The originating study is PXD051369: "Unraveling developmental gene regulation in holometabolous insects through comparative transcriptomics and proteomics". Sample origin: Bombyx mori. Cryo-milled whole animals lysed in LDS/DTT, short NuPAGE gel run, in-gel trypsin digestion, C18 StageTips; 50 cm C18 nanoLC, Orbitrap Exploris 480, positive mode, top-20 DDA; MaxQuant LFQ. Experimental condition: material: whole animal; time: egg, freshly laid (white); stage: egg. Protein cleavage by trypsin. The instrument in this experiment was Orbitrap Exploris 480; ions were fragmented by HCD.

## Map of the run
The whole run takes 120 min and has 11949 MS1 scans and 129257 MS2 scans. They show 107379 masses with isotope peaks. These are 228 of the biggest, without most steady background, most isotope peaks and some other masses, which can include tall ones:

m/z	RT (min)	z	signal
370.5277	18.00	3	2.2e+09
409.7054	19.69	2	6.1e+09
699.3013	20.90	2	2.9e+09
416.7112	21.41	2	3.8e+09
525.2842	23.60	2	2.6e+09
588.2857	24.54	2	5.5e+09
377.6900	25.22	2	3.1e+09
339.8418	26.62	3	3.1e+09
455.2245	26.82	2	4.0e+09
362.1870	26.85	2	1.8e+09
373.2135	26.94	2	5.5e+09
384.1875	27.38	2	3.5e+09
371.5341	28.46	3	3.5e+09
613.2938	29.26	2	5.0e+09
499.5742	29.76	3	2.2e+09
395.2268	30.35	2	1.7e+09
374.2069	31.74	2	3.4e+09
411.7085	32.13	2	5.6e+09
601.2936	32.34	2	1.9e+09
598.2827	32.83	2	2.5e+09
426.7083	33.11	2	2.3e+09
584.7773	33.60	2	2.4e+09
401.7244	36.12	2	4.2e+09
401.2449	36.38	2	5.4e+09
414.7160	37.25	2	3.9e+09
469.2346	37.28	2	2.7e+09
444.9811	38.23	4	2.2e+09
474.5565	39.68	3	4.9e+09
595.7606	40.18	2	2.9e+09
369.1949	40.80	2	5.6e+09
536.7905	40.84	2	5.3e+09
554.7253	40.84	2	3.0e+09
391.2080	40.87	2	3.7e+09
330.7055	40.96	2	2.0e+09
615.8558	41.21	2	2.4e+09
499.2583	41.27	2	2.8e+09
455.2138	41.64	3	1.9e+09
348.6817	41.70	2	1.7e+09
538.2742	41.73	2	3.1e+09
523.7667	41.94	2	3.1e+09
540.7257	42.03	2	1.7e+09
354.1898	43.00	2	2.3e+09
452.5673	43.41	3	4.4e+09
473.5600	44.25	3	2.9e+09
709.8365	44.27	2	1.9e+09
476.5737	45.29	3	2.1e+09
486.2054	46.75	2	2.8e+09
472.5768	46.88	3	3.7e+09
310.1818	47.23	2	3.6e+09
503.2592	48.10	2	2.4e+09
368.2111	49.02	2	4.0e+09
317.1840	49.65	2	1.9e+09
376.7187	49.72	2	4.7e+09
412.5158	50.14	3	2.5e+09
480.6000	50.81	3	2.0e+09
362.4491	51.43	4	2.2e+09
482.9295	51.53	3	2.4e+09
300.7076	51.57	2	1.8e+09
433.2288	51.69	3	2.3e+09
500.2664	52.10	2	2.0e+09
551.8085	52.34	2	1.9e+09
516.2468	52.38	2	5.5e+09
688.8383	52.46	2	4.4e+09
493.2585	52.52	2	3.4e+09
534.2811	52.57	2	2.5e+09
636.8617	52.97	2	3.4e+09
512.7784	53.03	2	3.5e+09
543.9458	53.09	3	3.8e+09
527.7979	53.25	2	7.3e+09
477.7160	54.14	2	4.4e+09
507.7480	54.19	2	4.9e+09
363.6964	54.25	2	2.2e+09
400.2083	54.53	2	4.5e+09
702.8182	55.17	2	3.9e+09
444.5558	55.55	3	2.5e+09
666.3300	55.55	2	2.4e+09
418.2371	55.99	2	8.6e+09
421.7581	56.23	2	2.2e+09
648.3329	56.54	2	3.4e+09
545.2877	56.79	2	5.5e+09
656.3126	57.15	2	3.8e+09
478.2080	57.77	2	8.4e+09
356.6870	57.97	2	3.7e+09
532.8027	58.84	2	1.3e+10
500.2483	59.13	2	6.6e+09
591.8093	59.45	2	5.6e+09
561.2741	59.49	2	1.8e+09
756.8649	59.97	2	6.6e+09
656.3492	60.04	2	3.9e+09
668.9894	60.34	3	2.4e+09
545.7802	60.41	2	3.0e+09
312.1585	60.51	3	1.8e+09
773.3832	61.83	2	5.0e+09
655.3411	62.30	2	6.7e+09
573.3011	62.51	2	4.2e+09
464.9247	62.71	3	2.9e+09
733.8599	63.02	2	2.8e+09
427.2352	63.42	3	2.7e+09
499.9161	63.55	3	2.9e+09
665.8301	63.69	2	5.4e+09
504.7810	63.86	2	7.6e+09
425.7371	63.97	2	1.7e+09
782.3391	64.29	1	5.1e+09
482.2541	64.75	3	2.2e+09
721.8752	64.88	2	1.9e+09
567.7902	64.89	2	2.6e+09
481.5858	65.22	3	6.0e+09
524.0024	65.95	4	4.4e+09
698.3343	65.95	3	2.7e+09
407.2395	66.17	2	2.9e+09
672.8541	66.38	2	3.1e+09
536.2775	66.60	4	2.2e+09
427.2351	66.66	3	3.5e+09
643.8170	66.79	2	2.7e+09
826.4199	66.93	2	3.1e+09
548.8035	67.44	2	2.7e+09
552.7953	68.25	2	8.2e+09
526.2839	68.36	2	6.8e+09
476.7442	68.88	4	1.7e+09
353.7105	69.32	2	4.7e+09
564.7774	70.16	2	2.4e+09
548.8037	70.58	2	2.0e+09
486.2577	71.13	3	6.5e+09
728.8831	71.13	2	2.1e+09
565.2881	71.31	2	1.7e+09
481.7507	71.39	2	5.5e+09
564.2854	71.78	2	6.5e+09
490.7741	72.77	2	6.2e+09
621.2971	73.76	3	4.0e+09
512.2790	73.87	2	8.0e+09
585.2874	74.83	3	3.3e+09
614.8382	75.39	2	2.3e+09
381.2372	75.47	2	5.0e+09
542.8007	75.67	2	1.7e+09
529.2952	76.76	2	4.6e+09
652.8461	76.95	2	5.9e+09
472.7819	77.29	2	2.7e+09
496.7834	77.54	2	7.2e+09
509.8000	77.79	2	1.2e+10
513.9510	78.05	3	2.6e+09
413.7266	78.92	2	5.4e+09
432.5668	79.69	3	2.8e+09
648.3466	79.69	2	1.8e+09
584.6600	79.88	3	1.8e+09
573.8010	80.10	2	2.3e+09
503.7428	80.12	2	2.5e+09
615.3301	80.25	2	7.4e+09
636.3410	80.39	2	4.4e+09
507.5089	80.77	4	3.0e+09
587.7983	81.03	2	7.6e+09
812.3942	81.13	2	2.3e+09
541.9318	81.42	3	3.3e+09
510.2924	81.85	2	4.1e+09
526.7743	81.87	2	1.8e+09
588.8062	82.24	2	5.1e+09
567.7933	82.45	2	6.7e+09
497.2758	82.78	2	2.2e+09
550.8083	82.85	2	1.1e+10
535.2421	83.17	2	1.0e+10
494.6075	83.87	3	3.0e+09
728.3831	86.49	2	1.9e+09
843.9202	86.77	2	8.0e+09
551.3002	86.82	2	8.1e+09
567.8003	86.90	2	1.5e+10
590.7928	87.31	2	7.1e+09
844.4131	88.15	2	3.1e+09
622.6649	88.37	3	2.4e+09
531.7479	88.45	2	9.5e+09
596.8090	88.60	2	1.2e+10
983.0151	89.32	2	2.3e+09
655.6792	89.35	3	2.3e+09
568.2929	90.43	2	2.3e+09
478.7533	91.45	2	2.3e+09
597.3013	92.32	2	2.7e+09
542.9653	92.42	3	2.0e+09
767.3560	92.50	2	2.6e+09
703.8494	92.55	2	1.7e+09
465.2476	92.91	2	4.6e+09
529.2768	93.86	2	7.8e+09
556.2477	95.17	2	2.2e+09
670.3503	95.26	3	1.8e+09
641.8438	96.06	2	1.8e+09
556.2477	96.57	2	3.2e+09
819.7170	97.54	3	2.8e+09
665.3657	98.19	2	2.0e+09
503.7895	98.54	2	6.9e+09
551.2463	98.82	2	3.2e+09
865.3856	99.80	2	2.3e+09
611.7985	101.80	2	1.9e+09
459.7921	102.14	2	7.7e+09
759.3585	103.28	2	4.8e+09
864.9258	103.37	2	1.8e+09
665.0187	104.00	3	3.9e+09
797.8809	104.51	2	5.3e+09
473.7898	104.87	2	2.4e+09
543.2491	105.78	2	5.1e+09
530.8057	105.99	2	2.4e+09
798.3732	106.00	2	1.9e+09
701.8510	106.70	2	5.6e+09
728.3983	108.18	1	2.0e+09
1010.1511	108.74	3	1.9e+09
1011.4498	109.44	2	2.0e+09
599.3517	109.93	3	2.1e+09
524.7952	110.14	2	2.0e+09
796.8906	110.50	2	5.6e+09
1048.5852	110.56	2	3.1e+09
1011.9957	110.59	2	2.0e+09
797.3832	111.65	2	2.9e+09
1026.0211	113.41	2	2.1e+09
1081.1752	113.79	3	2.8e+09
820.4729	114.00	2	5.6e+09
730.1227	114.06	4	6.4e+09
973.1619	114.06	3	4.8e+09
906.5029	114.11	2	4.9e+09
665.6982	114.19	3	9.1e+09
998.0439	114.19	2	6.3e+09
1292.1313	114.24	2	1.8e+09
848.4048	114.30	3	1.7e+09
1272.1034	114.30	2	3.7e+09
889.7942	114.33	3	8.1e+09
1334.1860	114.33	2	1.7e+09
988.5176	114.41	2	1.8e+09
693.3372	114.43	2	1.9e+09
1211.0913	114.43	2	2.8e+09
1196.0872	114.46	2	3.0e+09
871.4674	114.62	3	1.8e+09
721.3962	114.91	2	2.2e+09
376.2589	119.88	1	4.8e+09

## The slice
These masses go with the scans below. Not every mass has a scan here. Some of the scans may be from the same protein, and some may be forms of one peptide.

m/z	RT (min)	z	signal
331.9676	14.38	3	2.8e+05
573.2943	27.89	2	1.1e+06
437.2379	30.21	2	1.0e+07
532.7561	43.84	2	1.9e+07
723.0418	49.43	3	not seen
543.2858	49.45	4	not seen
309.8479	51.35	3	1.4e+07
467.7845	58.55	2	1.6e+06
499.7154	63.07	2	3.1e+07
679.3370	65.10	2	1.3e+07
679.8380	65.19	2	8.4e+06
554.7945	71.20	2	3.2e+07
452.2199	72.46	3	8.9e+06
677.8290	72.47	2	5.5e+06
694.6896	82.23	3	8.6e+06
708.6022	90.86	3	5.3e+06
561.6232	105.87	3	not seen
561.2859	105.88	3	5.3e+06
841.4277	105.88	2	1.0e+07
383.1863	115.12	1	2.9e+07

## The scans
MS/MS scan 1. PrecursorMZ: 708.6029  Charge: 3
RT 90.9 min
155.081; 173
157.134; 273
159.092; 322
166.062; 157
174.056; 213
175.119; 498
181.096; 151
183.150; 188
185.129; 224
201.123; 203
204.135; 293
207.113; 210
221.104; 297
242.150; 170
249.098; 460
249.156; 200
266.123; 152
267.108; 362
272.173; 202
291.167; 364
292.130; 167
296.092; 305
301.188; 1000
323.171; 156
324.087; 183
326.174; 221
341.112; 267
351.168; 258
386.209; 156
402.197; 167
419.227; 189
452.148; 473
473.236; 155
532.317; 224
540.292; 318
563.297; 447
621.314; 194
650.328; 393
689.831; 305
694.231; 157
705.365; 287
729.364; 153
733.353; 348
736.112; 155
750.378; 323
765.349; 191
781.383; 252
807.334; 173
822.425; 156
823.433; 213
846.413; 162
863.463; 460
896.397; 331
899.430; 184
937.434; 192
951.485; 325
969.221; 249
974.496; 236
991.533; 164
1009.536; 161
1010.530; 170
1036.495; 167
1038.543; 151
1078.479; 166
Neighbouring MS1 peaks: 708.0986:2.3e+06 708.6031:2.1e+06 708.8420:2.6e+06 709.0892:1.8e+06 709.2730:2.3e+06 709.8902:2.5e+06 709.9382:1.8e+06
First choice: no reliable match

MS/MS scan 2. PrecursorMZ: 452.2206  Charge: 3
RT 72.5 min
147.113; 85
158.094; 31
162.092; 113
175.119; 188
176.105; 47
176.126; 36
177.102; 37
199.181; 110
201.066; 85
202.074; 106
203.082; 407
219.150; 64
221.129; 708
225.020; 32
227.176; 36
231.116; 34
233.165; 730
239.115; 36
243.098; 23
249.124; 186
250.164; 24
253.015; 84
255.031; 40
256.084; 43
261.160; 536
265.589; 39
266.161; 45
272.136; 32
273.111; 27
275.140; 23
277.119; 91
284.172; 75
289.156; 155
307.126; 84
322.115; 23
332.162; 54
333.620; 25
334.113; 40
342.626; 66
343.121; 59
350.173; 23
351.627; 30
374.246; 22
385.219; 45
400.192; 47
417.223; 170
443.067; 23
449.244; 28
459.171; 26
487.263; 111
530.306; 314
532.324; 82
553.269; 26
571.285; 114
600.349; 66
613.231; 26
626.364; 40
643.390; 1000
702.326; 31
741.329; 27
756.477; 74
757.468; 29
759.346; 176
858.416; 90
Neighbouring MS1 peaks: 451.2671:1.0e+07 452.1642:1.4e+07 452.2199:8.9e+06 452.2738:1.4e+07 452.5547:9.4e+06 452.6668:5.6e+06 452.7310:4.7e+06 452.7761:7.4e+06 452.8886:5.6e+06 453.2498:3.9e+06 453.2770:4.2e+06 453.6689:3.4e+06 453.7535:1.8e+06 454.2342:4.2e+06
First choice: TFTFVGMGETHK [0.99]
Marked peaks: [(147.11, "y1"), (221.13, "a2"), (231.12, "b2-H2O"), (249.12, "b2"), (266.16, "y2-H2O"), (284.17, "y2"), (332.16, "b3-H2O"), (350.17, "b3"), (385.22, "y3"), (553.27, "y5-H2O"), (571.29, "y5"), (702.33, "y6"), (759.35, "y7"), (858.42, "y8")]
Probably co-isolated: FILIQNR, 2+, precursor 452.27. Ions: y1 175.12, b2 261.16, b3 374.25, y3 417.22, y4 530.31, y5 643.39, y6 756.48

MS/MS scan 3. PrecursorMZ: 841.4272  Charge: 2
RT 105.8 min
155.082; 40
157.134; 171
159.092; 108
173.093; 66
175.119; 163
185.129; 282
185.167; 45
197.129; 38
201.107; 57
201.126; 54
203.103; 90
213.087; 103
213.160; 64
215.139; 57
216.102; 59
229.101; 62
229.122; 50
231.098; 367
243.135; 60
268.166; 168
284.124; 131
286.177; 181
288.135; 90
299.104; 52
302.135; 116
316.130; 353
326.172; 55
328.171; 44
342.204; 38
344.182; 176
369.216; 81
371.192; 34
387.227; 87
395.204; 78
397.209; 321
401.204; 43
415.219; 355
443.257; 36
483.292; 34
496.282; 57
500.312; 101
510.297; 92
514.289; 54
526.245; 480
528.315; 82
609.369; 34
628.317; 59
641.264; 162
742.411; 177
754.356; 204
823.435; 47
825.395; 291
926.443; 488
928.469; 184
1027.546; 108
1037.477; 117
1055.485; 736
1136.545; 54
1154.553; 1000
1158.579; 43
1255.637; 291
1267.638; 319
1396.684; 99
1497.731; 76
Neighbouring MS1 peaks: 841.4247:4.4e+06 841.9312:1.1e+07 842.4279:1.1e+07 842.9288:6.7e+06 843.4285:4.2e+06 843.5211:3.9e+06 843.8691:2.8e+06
First choice: LATEIVETAIDMGYR [0.99]
Marked peaks: [(155.08, "internal AT-H2O"), (157.13, "a2"), (173.09, "internal AT"), (175.12, "y1"), (185.13, "b2"), (185.17, "internal IV-CO"), (203.10, "internal TE-CO"), (213.09, "internal TE-H2O"), (213.16, "internal IV"), (215.14, "internal EI-CO"), (231.10, "internal TE"), (243.14, "internal EI"), (268.17, "b3-H2O"), (284.12, "internal ATE-H2O"), (286.18, "b3"), (302.14, "internal ATE"), (326.17, "internal TEI-H2O"), (342.20, "internal EIV"), (344.18, "internal TEI"), (387.23, "a4"), (395.20, "y3"), (397.21, "b4-H2O"), (401.20, "internal VETA"), (415.22, "b4"), (510.30, "b5-H2O"), (526.25, "y4"), (754.36, "y6"), (825.40, "y7"), (926.44, "y8"), (1037.48, "y9-H2O"), (1055.49, "y9"), (1136.55, "y10-H2O"), (1154.55, "y10"), (1267.64, "y11"), (1396.68, "y12"), (1497.73, "y13")]
Probably co-isolated: WEIPMVGEPELANAK, 2+, precursor 842.43. Ions: b2 316.13, y7 742.41, y9 928.47, y10 1027.55, y11 1158.58, y12 1255.64

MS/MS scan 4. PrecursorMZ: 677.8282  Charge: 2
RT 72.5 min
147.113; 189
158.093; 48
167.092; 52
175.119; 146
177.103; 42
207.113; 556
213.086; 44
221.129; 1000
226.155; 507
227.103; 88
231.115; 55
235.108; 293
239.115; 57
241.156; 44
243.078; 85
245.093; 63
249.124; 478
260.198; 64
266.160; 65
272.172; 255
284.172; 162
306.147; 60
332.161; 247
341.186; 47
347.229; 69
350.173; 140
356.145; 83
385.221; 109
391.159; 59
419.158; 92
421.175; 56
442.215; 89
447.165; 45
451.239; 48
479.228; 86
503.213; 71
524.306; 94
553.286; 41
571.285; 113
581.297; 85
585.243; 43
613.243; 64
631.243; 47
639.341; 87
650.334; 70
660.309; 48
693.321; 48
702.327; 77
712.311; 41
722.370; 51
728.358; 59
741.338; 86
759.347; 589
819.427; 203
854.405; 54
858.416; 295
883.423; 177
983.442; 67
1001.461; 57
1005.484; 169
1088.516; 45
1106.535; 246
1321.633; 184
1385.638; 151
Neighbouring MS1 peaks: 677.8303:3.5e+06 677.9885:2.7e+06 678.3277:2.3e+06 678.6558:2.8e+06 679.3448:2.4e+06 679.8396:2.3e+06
The same neutral mass as scan 2, in a different charge state and at about the same time. Shared peaks include that scan's b3, y1, y2, y3, y5, y6, y7 and y8.
First choice: TFTFVGMGETHK [0.99]
Marked peaks: [(147.11, "y1"), (221.13, "a2"), (231.12, "b2-H2O"), (239.12, "internal TH"), (249.12, "b2"), (266.16, "y2-H2O"), (284.17, "y2"), (332.16, "b3-H2O"), (350.17, "b3"), (385.22, "y3"), (419.16, "internal MGET"), (479.23, "b4-H2O"), (571.29, "y5"), (702.33, "y6"), (741.34, "y7-H2O"), (759.35, "y7"), (858.42, "y8"), (1005.48, "y9"), (1088.52, "y10-H2O"), (1106.54, "y10")]

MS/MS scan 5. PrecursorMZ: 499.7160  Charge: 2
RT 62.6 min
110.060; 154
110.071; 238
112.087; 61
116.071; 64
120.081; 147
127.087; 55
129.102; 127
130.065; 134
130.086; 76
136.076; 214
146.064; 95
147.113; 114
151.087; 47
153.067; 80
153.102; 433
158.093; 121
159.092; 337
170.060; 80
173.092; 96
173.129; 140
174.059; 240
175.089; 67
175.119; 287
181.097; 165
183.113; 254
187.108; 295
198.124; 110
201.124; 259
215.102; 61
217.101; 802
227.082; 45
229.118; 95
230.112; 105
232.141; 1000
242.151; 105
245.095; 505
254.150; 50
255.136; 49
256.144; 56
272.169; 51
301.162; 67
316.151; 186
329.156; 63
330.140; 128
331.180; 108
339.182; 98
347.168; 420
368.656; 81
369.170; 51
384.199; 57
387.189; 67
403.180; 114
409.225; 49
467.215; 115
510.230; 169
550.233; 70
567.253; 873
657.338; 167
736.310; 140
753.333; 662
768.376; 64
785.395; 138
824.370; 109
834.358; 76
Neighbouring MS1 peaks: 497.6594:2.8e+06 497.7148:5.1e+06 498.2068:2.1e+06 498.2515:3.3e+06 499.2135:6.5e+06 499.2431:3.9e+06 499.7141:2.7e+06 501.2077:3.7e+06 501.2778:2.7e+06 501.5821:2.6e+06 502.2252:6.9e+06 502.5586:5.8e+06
First choice: unassigned

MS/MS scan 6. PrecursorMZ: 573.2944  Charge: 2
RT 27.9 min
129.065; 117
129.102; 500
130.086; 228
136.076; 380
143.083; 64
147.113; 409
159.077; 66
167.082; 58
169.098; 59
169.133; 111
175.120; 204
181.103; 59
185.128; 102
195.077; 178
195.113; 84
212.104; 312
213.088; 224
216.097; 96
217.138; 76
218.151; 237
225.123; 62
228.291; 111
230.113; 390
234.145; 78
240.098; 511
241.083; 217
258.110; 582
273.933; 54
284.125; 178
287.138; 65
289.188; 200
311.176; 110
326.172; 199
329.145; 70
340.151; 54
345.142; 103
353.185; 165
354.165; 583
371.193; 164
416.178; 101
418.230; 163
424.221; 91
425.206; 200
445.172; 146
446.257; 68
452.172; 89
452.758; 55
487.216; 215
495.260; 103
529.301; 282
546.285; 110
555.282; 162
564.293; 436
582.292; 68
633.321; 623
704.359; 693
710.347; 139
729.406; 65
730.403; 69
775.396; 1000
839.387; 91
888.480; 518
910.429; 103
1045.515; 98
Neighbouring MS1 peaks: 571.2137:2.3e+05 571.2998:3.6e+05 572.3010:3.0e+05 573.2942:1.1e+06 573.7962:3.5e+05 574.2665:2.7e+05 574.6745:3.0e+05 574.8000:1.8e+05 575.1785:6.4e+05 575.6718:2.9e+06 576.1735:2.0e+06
First choice: QEIAASQEAAK [0.99]
Marked peaks: [(129.10, "y1-H2O"), (130.09, "y1-NH3"), (143.08, "internal AA"), (147.11, "y1"), (159.08, "internal AS"), (185.13, "internal IA"), (216.10, "internal SQ"), (218.15, "y2"), (230.11, "a2"), (240.10, "b2-H2O"), (241.08, "b2-NH3"), (258.11, "b2"), (287.14, "internal ASQ"), (289.19, "y3"), (329.15, "internal QEA"), (345.14, "internal SQE"), (353.19, "b3-H2O"), (354.17, "b3-NH3"), (371.19, "b3"), (416.18, "internal ASQE"), (418.23, "y4"), (424.22, "b4-H2O"), (425.21, "b4-NH3"), (495.26, "b5-H2O"), (546.29, "y5"), (564.29, "precursor-H2O^2+"), (582.29, "b6-H2O"), (633.32, "y6"), (704.36, "y7"), (710.35, "b7-H2O"), (775.40, "y8"), (839.39, "b8-H2O"), (888.48, "y9"), (910.43, "b9-H2O")]

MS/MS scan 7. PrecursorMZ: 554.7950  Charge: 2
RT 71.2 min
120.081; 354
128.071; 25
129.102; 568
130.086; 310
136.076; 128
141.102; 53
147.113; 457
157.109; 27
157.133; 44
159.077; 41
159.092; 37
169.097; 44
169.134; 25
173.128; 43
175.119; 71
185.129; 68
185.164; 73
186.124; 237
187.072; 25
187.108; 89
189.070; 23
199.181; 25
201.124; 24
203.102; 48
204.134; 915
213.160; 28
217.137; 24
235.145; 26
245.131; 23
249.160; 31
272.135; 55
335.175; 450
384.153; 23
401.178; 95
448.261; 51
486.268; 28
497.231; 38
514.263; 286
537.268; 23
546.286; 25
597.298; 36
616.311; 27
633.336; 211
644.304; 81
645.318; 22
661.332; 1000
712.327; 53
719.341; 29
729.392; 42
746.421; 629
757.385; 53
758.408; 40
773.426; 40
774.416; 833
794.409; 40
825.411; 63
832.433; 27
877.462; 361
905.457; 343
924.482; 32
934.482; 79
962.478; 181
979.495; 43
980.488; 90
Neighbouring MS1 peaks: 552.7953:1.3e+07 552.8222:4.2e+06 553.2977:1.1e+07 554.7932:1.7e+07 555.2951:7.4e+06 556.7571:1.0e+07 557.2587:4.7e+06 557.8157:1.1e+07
First choice: RDELFIMGK [0.99]
Marked peaks: [(120.08, "immonium F"), (129.10, "y1-H2O"), (130.09, "y1-NH3"), (147.11, "y1"), (186.12, "y2-H2O"), (187.11, "y2-NH3"), (189.07, "internal MG"), (204.13, "y2"), (217.14, "internal IM-CO"), (245.13, "internal IM"), (272.14, "b2"), (335.18, "y3"), (384.15, "b3-NH3"), (401.18, "b3"), (448.26, "y4"), (486.27, "a4"), (497.23, "b4-NH3"), (514.26, "b4"), (546.29, "precursor-NH3^2+"), (633.34, "a5"), (644.30, "b5-NH3"), (661.33, "b5"), (746.42, "a6"), (757.39, "b6-NH3"), (774.42, "b6"), (877.46, "a7"), (905.46, "b7"), (934.48, "a8"), (962.48, "b8")]

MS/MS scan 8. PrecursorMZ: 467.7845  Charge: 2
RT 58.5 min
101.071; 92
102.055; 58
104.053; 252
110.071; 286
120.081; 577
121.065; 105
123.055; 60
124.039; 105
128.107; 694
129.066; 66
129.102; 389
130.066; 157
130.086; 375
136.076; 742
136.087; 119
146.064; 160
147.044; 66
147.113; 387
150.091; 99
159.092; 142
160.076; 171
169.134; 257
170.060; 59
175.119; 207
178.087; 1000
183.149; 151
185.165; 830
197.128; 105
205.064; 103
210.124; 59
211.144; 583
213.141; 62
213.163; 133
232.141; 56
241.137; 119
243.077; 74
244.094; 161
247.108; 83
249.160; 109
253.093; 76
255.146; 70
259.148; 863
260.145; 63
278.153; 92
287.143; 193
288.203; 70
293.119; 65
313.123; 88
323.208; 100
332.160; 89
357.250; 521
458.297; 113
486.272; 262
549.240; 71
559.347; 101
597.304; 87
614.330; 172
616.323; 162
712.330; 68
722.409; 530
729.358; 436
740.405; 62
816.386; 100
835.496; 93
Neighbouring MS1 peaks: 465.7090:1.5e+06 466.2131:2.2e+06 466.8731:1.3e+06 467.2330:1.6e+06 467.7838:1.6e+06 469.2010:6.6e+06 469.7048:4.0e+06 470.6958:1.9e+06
First choice: VIYTTPIK [0.99]
Marked peaks: [(129.10, "y1-H2O"), (130.09, "y1-NH3"), (136.08, "immonium Y"), (147.11, "y1"), (185.17, "a2"), (213.16, "b2"), (357.25, "y3"), (458.30, "y4"), (559.35, "y5"), (722.41, "y6"), (835.50, "y7")]

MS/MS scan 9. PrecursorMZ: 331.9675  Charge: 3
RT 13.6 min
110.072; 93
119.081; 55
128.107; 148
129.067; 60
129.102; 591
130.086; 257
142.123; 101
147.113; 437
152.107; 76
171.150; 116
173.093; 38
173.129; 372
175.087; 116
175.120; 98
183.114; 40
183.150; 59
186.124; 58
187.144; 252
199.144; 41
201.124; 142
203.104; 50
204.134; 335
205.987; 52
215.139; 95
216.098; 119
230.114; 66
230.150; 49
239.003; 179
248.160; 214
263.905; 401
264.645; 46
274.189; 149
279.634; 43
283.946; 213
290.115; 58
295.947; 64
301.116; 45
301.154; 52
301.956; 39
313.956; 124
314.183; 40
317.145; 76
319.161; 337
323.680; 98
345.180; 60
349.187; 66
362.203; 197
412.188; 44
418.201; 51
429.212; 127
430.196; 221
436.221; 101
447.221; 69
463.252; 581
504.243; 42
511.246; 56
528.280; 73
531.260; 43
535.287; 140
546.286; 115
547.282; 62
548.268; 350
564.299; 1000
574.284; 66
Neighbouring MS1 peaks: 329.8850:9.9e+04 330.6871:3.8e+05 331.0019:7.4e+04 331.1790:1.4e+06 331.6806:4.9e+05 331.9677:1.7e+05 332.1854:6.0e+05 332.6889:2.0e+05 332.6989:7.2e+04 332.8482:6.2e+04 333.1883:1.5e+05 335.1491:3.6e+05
First choice: no confident match

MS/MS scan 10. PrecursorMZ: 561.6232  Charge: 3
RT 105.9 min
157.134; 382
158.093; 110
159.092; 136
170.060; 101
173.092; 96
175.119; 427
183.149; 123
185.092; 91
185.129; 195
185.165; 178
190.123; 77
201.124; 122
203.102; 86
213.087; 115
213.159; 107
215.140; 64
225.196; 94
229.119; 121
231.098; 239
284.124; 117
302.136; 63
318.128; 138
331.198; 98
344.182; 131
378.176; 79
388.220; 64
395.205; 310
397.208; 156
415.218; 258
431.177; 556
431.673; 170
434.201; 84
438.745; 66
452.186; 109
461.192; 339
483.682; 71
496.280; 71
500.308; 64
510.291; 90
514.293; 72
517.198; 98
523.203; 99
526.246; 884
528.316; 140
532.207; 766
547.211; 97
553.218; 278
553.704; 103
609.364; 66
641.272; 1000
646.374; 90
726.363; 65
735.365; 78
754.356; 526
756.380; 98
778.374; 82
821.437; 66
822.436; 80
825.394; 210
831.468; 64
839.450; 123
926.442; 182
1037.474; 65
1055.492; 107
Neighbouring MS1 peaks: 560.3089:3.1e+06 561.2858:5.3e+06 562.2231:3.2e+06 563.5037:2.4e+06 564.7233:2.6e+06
First choice: LATEIVETAIDMGYR picked at isotope +1 [0.99]
Marked peaks: [(157.13, "a2"), (158.09, "y1-NH3"), (173.09, "internal AT"), (175.12, "y1"), (185.13, "b2"), (185.17, "internal IV-CO"), (201.12, "internal VE-CO"), (203.10, "internal TE-CO"), (213.09, "internal TE-H2O"), (213.16, "internal IV"), (229.12, "internal VE"), (231.10, "internal TE"), (284.12, "internal ATE-H2O"), (302.14, "internal ATE"), (344.18, "internal TEI"), (378.18, "y3-NH3"), (395.21, "y3"), (397.21, "b4-H2O"), (415.22, "b4"), (510.29, "b5-H2O"), (526.25, "y4"), (609.36, "b6-H2O"), (641.27, "y5"), (754.36, "y6"), (825.39, "y7"), (839.45, "b8-H2O"), (926.44, "y8"), (1037.47, "y9-H2O"), (1055.49, "y9")]

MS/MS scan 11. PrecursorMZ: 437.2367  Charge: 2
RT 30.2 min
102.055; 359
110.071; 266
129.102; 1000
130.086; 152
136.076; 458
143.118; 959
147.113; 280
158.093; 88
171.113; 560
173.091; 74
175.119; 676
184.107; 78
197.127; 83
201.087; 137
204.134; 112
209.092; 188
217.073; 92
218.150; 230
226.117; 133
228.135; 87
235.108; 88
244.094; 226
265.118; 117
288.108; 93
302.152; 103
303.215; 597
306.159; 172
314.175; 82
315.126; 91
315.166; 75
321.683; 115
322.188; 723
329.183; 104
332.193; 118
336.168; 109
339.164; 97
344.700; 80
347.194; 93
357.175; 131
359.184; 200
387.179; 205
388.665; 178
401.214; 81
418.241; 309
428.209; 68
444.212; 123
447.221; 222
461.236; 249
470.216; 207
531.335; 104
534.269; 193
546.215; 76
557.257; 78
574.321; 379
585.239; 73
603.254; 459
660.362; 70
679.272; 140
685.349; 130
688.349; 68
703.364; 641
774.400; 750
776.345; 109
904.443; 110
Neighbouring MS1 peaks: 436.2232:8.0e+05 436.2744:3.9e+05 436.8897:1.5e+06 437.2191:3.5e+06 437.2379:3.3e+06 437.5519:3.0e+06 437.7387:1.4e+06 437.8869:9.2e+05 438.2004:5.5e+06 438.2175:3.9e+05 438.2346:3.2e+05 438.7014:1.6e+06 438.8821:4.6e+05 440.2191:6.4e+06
First choice: VAELNEAK [0.99]
Marked peaks: [(102.06, "immonium E"), (129.10, "y1-H2O"), (130.09, "y1-NH3"), (143.12, "a2"), (147.11, "y1"), (171.11, "b2"), (218.15, "y2"), (329.18, "y3-H2O"), (339.16, "internal ELN-H2O"), (347.19, "y3"), (357.18, "internal ELN"), (444.21, "y4-NH3"), (461.24, "y4"), (574.32, "y5"), (685.35, "y6-H2O"), (703.36, "y6"), (774.40, "y7")]

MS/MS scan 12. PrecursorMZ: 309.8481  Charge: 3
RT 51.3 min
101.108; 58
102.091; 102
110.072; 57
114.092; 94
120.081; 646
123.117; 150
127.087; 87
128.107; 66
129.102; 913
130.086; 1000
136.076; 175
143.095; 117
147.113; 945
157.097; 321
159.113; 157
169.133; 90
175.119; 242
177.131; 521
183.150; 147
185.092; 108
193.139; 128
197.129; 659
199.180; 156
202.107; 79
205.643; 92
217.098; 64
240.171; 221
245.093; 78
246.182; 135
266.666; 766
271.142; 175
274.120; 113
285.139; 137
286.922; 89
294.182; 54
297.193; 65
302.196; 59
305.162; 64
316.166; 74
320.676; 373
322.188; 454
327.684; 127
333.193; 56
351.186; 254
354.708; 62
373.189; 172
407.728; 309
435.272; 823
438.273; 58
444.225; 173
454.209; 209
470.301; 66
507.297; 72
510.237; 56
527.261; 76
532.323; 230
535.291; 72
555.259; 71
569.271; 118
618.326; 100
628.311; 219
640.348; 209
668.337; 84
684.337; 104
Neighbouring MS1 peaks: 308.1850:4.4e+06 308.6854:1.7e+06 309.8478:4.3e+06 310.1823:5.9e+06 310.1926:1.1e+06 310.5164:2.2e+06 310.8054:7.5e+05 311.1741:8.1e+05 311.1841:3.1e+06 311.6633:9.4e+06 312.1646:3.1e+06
First choice: LLDKGEPR [0.35]
Marked peaks: [(101.11, "immonium K"), (175.12, "y1"), (199.18, "a2"), (351.19, "y6^2+"), (407.73, "y7^2+"), (470.30, "b4"), (684.34, "y6-NH3")]

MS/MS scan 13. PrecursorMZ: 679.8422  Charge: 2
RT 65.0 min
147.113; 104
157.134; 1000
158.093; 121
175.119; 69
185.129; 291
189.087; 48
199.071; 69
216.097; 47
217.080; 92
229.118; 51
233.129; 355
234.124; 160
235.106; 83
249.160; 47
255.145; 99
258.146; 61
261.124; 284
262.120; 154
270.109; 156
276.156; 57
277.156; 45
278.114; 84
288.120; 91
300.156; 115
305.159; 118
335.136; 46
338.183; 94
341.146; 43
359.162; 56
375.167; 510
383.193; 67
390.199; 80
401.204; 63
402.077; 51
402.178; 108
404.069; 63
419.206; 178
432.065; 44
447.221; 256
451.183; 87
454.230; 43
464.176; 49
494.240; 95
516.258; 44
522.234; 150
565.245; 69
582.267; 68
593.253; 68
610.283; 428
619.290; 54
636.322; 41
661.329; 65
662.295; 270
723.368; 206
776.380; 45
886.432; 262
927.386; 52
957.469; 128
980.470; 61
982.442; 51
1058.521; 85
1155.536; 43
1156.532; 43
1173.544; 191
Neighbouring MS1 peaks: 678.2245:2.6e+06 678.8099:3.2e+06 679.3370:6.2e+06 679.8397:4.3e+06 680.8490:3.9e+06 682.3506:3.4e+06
First choice: AIDTAYIYGNEK picked at isotope +1 [0.90]
Marked peaks: [(147.11, "y1"), (157.13, "a2"), (185.13, "b2"), (189.09, "internal DT-CO"), (199.07, "internal DT-H2O"), (217.08, "internal DT"), (229.12, "internal ID"), (235.11, "internal AY"), (249.16, "internal YI-CO"), (258.15, "y2-H2O"), (270.11, "internal DTA-H2O"), (276.16, "y2"), (277.16, "internal YI"), (288.12, "internal DTA"), (300.16, "b3"), (335.14, "internal YGN"), (383.19, "b4-H2O"), (390.20, "y3"), (401.20, "b4"), (447.22, "y4"), (451.18, "internal DTAY"), (454.23, "b5-H2O"), (464.18, "internal YGNE"), (593.25, "y5-NH3"), (610.28, "y5"), (723.37, "y6"), (886.43, "y7"), (957.47, "y8"), (1058.52, "y9"), (1155.54, "y10-H2O"), (1156.53, "y10-H2O iso1"), (1173.54, "y10")]

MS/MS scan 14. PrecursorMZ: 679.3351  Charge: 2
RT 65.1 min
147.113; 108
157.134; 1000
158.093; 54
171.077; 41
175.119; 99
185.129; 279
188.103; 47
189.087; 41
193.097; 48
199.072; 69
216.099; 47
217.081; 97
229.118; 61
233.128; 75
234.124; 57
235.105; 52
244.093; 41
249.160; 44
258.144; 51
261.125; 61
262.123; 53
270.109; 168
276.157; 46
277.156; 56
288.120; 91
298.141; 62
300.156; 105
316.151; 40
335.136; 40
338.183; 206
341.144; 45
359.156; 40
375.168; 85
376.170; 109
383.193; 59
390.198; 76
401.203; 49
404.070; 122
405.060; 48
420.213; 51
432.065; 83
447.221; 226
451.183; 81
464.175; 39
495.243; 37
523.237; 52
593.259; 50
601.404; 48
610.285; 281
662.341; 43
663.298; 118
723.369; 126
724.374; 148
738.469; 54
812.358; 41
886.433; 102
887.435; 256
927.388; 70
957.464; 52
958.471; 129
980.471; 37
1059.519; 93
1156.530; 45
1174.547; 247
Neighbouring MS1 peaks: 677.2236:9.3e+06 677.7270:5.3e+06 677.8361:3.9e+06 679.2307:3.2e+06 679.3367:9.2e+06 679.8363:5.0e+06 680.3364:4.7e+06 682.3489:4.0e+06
First choice: AIDTAYIYGNEK [0.99]
Marked peaks: [(147.11, "y1"), (157.13, "a2"), (185.13, "b2"), (189.09, "internal DT-CO"), (199.07, "internal DT-H2O"), (216.10, "internal NE-CO"), (217.08, "internal DT"), (229.12, "internal ID"), (244.09, "internal NE"), (249.16, "internal YI-CO"), (258.14, "y2-H2O"), (270.11, "internal DTA-H2O"), (276.16, "y2"), (277.16, "internal YI"), (288.12, "internal DTA"), (300.16, "b3"), (335.14, "internal YGN"), (383.19, "b4-H2O"), (390.20, "y3"), (401.20, "b4"), (447.22, "y4"), (451.18, "internal DTAY"), (464.18, "internal YGNE"), (593.26, "y5-NH3"), (610.29, "y5"), (723.37, "y6"), (886.43, "y7"), (957.46, "y8")]

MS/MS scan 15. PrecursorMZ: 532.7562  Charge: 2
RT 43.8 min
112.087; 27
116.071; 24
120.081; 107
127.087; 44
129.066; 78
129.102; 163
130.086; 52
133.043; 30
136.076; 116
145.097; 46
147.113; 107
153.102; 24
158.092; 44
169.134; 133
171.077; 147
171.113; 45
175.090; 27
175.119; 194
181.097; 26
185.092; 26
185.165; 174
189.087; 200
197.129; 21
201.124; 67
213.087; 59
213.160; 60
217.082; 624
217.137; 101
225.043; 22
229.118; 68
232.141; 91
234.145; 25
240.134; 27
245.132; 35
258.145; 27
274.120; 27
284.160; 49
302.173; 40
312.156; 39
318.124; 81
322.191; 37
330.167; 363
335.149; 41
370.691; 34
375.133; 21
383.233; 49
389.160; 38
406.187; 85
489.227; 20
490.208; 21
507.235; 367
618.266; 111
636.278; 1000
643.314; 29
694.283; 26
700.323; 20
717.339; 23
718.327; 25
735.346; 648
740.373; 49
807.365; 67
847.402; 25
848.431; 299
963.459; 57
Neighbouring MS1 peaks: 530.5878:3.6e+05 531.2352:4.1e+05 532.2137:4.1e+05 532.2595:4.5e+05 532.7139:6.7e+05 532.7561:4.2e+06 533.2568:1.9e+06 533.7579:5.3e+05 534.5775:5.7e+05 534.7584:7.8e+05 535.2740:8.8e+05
First choice: TDLVETAC(+57.02)R [0.99]
Marked peaks: [(112.09, "immonium R-NH3"), (133.04, "immonium C(cam)"), (158.09, "y1-NH3"), (175.12, "y1"), (185.17, "internal LV-CO"), (189.09, "a2"), (201.12, "internal DL-CO"), (213.16, "internal LV"), (217.08, "b2"), (229.12, "internal DL"), (302.17, "a3"), (312.16, "b3-H2O"), (318.12, "y2-NH3"), (330.17, "b3"), (335.15, "y2"), (389.16, "y3-NH3"), (406.19, "y3"), (489.23, "y4-H2O"), (490.21, "y4-NH3"), (507.24, "y4"), (618.27, "y5-H2O"), (636.28, "y5"), (717.34, "y6-H2O"), (718.33, "y6-NH3"), (735.35, "y6"), (848.43, "y7"), (963.46, "y8")]

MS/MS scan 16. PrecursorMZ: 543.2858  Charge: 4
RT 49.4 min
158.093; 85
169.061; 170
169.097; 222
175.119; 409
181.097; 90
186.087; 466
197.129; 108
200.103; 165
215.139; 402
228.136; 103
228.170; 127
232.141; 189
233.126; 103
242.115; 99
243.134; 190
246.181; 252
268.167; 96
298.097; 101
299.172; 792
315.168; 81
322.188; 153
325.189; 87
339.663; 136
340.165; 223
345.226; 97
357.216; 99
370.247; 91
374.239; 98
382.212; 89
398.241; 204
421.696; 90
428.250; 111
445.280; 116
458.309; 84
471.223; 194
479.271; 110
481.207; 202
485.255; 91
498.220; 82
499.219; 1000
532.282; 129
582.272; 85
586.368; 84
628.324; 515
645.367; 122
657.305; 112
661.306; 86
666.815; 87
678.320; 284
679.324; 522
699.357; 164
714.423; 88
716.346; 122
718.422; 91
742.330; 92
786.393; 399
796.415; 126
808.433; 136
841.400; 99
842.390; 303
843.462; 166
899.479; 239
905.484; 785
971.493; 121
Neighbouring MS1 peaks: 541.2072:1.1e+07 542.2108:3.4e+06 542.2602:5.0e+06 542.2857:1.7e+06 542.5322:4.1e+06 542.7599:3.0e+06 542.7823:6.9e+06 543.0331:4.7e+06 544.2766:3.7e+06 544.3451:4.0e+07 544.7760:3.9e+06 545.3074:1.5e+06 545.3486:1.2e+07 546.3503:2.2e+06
First choice: VKPAVNQVEC(+57.02)HPYLTQQR picked at isotope +3 [0.90]
Marked peaks: [(158.09, "y1-NH3"), (175.12, "y1"), (228.17, "b2"), (532.28, "y4"), (645.37, "y5"), (657.31, "y10-H2O^2+"), (808.43, "y6"), (905.48, "y7")]

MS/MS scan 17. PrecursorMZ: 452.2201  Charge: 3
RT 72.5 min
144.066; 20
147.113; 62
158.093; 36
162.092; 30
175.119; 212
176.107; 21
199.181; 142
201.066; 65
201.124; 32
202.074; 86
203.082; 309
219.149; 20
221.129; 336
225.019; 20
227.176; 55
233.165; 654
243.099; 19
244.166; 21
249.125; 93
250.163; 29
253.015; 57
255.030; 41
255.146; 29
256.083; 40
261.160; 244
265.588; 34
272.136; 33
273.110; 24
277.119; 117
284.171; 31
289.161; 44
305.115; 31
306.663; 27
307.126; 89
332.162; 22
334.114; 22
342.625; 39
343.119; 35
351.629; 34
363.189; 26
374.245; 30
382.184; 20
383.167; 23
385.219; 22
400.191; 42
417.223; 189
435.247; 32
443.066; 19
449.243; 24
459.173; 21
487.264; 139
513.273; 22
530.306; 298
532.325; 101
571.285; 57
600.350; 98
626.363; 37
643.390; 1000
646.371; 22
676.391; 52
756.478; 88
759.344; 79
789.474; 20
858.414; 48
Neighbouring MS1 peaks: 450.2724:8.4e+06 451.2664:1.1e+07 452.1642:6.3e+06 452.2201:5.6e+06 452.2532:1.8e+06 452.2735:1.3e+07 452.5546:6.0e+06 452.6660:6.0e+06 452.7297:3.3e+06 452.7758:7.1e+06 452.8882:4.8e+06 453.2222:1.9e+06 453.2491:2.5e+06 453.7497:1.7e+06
Same precursor as scan 2 and at about the same time. The peaks in common include scan 2's b2, y1, y2, y3, y5, y7 and y8.
First choice: TFTFVGMGETHK [0.90]
Marked peaks: [(147.11, "y1"), (221.13, "a2"), (249.13, "b2"), (284.17, "y2"), (332.16, "b3-H2O"), (385.22, "y3"), (571.29, "y5"), (759.34, "y7"), (858.41, "y8")]
Probably co-isolated: FILIQNR, 2+, precursor 452.27. Ions: y1 175.12, b2 261.16, y2 289.16, b3 374.25, y3 417.22, y4 530.31, y5 643.39, y6 756.48

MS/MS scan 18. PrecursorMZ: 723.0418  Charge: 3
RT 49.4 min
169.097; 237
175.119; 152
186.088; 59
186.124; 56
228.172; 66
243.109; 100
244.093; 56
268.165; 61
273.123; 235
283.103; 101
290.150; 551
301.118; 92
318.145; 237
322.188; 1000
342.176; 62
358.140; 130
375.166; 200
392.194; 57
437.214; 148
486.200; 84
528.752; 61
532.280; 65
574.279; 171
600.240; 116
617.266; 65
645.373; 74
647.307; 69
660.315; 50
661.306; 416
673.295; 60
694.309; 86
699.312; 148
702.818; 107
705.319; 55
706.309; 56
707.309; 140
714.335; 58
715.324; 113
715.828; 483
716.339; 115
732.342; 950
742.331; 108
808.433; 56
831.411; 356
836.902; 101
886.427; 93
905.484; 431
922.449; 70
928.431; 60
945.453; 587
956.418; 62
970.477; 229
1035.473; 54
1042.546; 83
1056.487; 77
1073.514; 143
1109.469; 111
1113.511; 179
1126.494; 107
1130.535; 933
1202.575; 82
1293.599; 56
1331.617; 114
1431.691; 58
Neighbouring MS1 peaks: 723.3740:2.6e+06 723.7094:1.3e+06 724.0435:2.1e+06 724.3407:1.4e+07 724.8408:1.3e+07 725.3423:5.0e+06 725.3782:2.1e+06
First choice: VKPAVNQVEC(+57.02)HPYLTQQR [0.90]
Marked peaks: [(175.12, "y1"), (228.17, "b2"), (532.28, "y4"), (645.37, "y5"), (808.43, "y6"), (836.90, "y13^2+"), (886.43, "y14^2+"), (905.48, "y7"), (970.48, "y16^2+"), (1042.55, "y8"), (1202.58, "y9"), (1331.62, "y10")]

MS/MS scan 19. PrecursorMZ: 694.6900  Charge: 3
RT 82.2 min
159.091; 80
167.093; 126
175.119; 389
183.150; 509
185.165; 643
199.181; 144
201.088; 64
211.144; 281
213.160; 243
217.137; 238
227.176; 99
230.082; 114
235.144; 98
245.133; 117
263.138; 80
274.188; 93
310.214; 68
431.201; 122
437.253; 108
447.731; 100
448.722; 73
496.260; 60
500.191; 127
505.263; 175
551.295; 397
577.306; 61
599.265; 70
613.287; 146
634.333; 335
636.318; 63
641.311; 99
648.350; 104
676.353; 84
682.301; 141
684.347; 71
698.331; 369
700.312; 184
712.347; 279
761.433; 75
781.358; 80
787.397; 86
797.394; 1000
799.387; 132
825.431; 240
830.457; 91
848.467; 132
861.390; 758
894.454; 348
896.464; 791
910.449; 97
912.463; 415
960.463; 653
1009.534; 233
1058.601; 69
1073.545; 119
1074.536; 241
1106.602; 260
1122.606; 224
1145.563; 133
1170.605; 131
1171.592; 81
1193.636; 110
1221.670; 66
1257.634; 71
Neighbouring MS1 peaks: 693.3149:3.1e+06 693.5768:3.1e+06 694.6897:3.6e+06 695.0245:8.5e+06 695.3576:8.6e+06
First choice: no confident match

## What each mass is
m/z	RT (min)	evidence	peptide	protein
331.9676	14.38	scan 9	unassigned	-
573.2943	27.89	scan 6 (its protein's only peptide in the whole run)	QEIAASQEAAK	Mitochondria-associated granulocyte macrophage CSF signaling molecule (Q2F5Q0) (rests on one peptide)
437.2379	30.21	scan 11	VAELNEAK	NADP-dependent oxidoreductase domain-containing protein (A0A8R2R3Z6)
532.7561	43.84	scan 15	TDLVETAC(+57.02)R	NADP-dependent oxidoreductase domain-containing protein (A0A8R2R3Z6)
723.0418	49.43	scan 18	VKPAVNQVEC(+57.02)HPYLTQQR	NADP-dependent oxidoreductase domain-containing protein (A0A8R2R3Z6)
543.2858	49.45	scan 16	VKPAVNQVEC(+57.02)HPYLTQQR picked at isotope +3	NADP-dependent oxidoreductase domain-containing protein (A0A8R2R3Z6)
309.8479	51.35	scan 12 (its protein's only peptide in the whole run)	LLDKGEPR (only a guess)	3'-5' exonuclease domain-containing protein (A0A8R2M1D7), if the peptide is right (rests on one peptide)
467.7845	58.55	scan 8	VIYTTPIK	Exosome RNA helicase MTR4 (A0A8R2ASX2)
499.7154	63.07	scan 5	unassigned	-
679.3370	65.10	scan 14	AIDTAYIYGNEK	NADP-dependent oxidoreductase domain-containing protein (A0A8R2R3Z6)
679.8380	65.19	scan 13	AIDTAYIYGNEK picked at isotope +1	NADP-dependent oxidoreductase domain-containing protein (A0A8R2R3Z6)
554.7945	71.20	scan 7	RDELFIMGK	NADP-dependent oxidoreductase domain-containing protein (A0A8R2R3Z6)
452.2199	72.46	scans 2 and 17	TFTFVGMGETHK	NADP-dependent oxidoreductase domain-containing protein (A0A8R2R3Z6)
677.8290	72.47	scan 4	TFTFVGMGETHK	NADP-dependent oxidoreductase domain-containing protein (A0A8R2R3Z6)
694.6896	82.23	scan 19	unassigned	-
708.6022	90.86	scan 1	unassigned	-
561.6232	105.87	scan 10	LATEIVETAIDMGYR picked at isotope +1	NADP-dependent oxidoreductase domain-containing protein (A0A8R2R3Z6)
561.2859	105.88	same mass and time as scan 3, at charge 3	LATEIVETAIDMGYR	NADP-dependent oxidoreductase domain-containing protein (A0A8R2R3Z6)
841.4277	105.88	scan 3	LATEIVETAIDMGYR	NADP-dependent oxidoreductase domain-containing protein (A0A8R2R3Z6)
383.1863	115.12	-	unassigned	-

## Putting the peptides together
- Scans 2, 3, 4, 7, 10, 11, 13, 14, 15, 16, 17 and 18: 7 peptides of NADP-dependent oxidoreductase domain-containing protein (A0A8R2R3Z6). These scans cover residues 1181-1188, 1221-1247, 1264-1272, 1280-1288, 1369-1386 and 1490-1501 of its 1509 residues.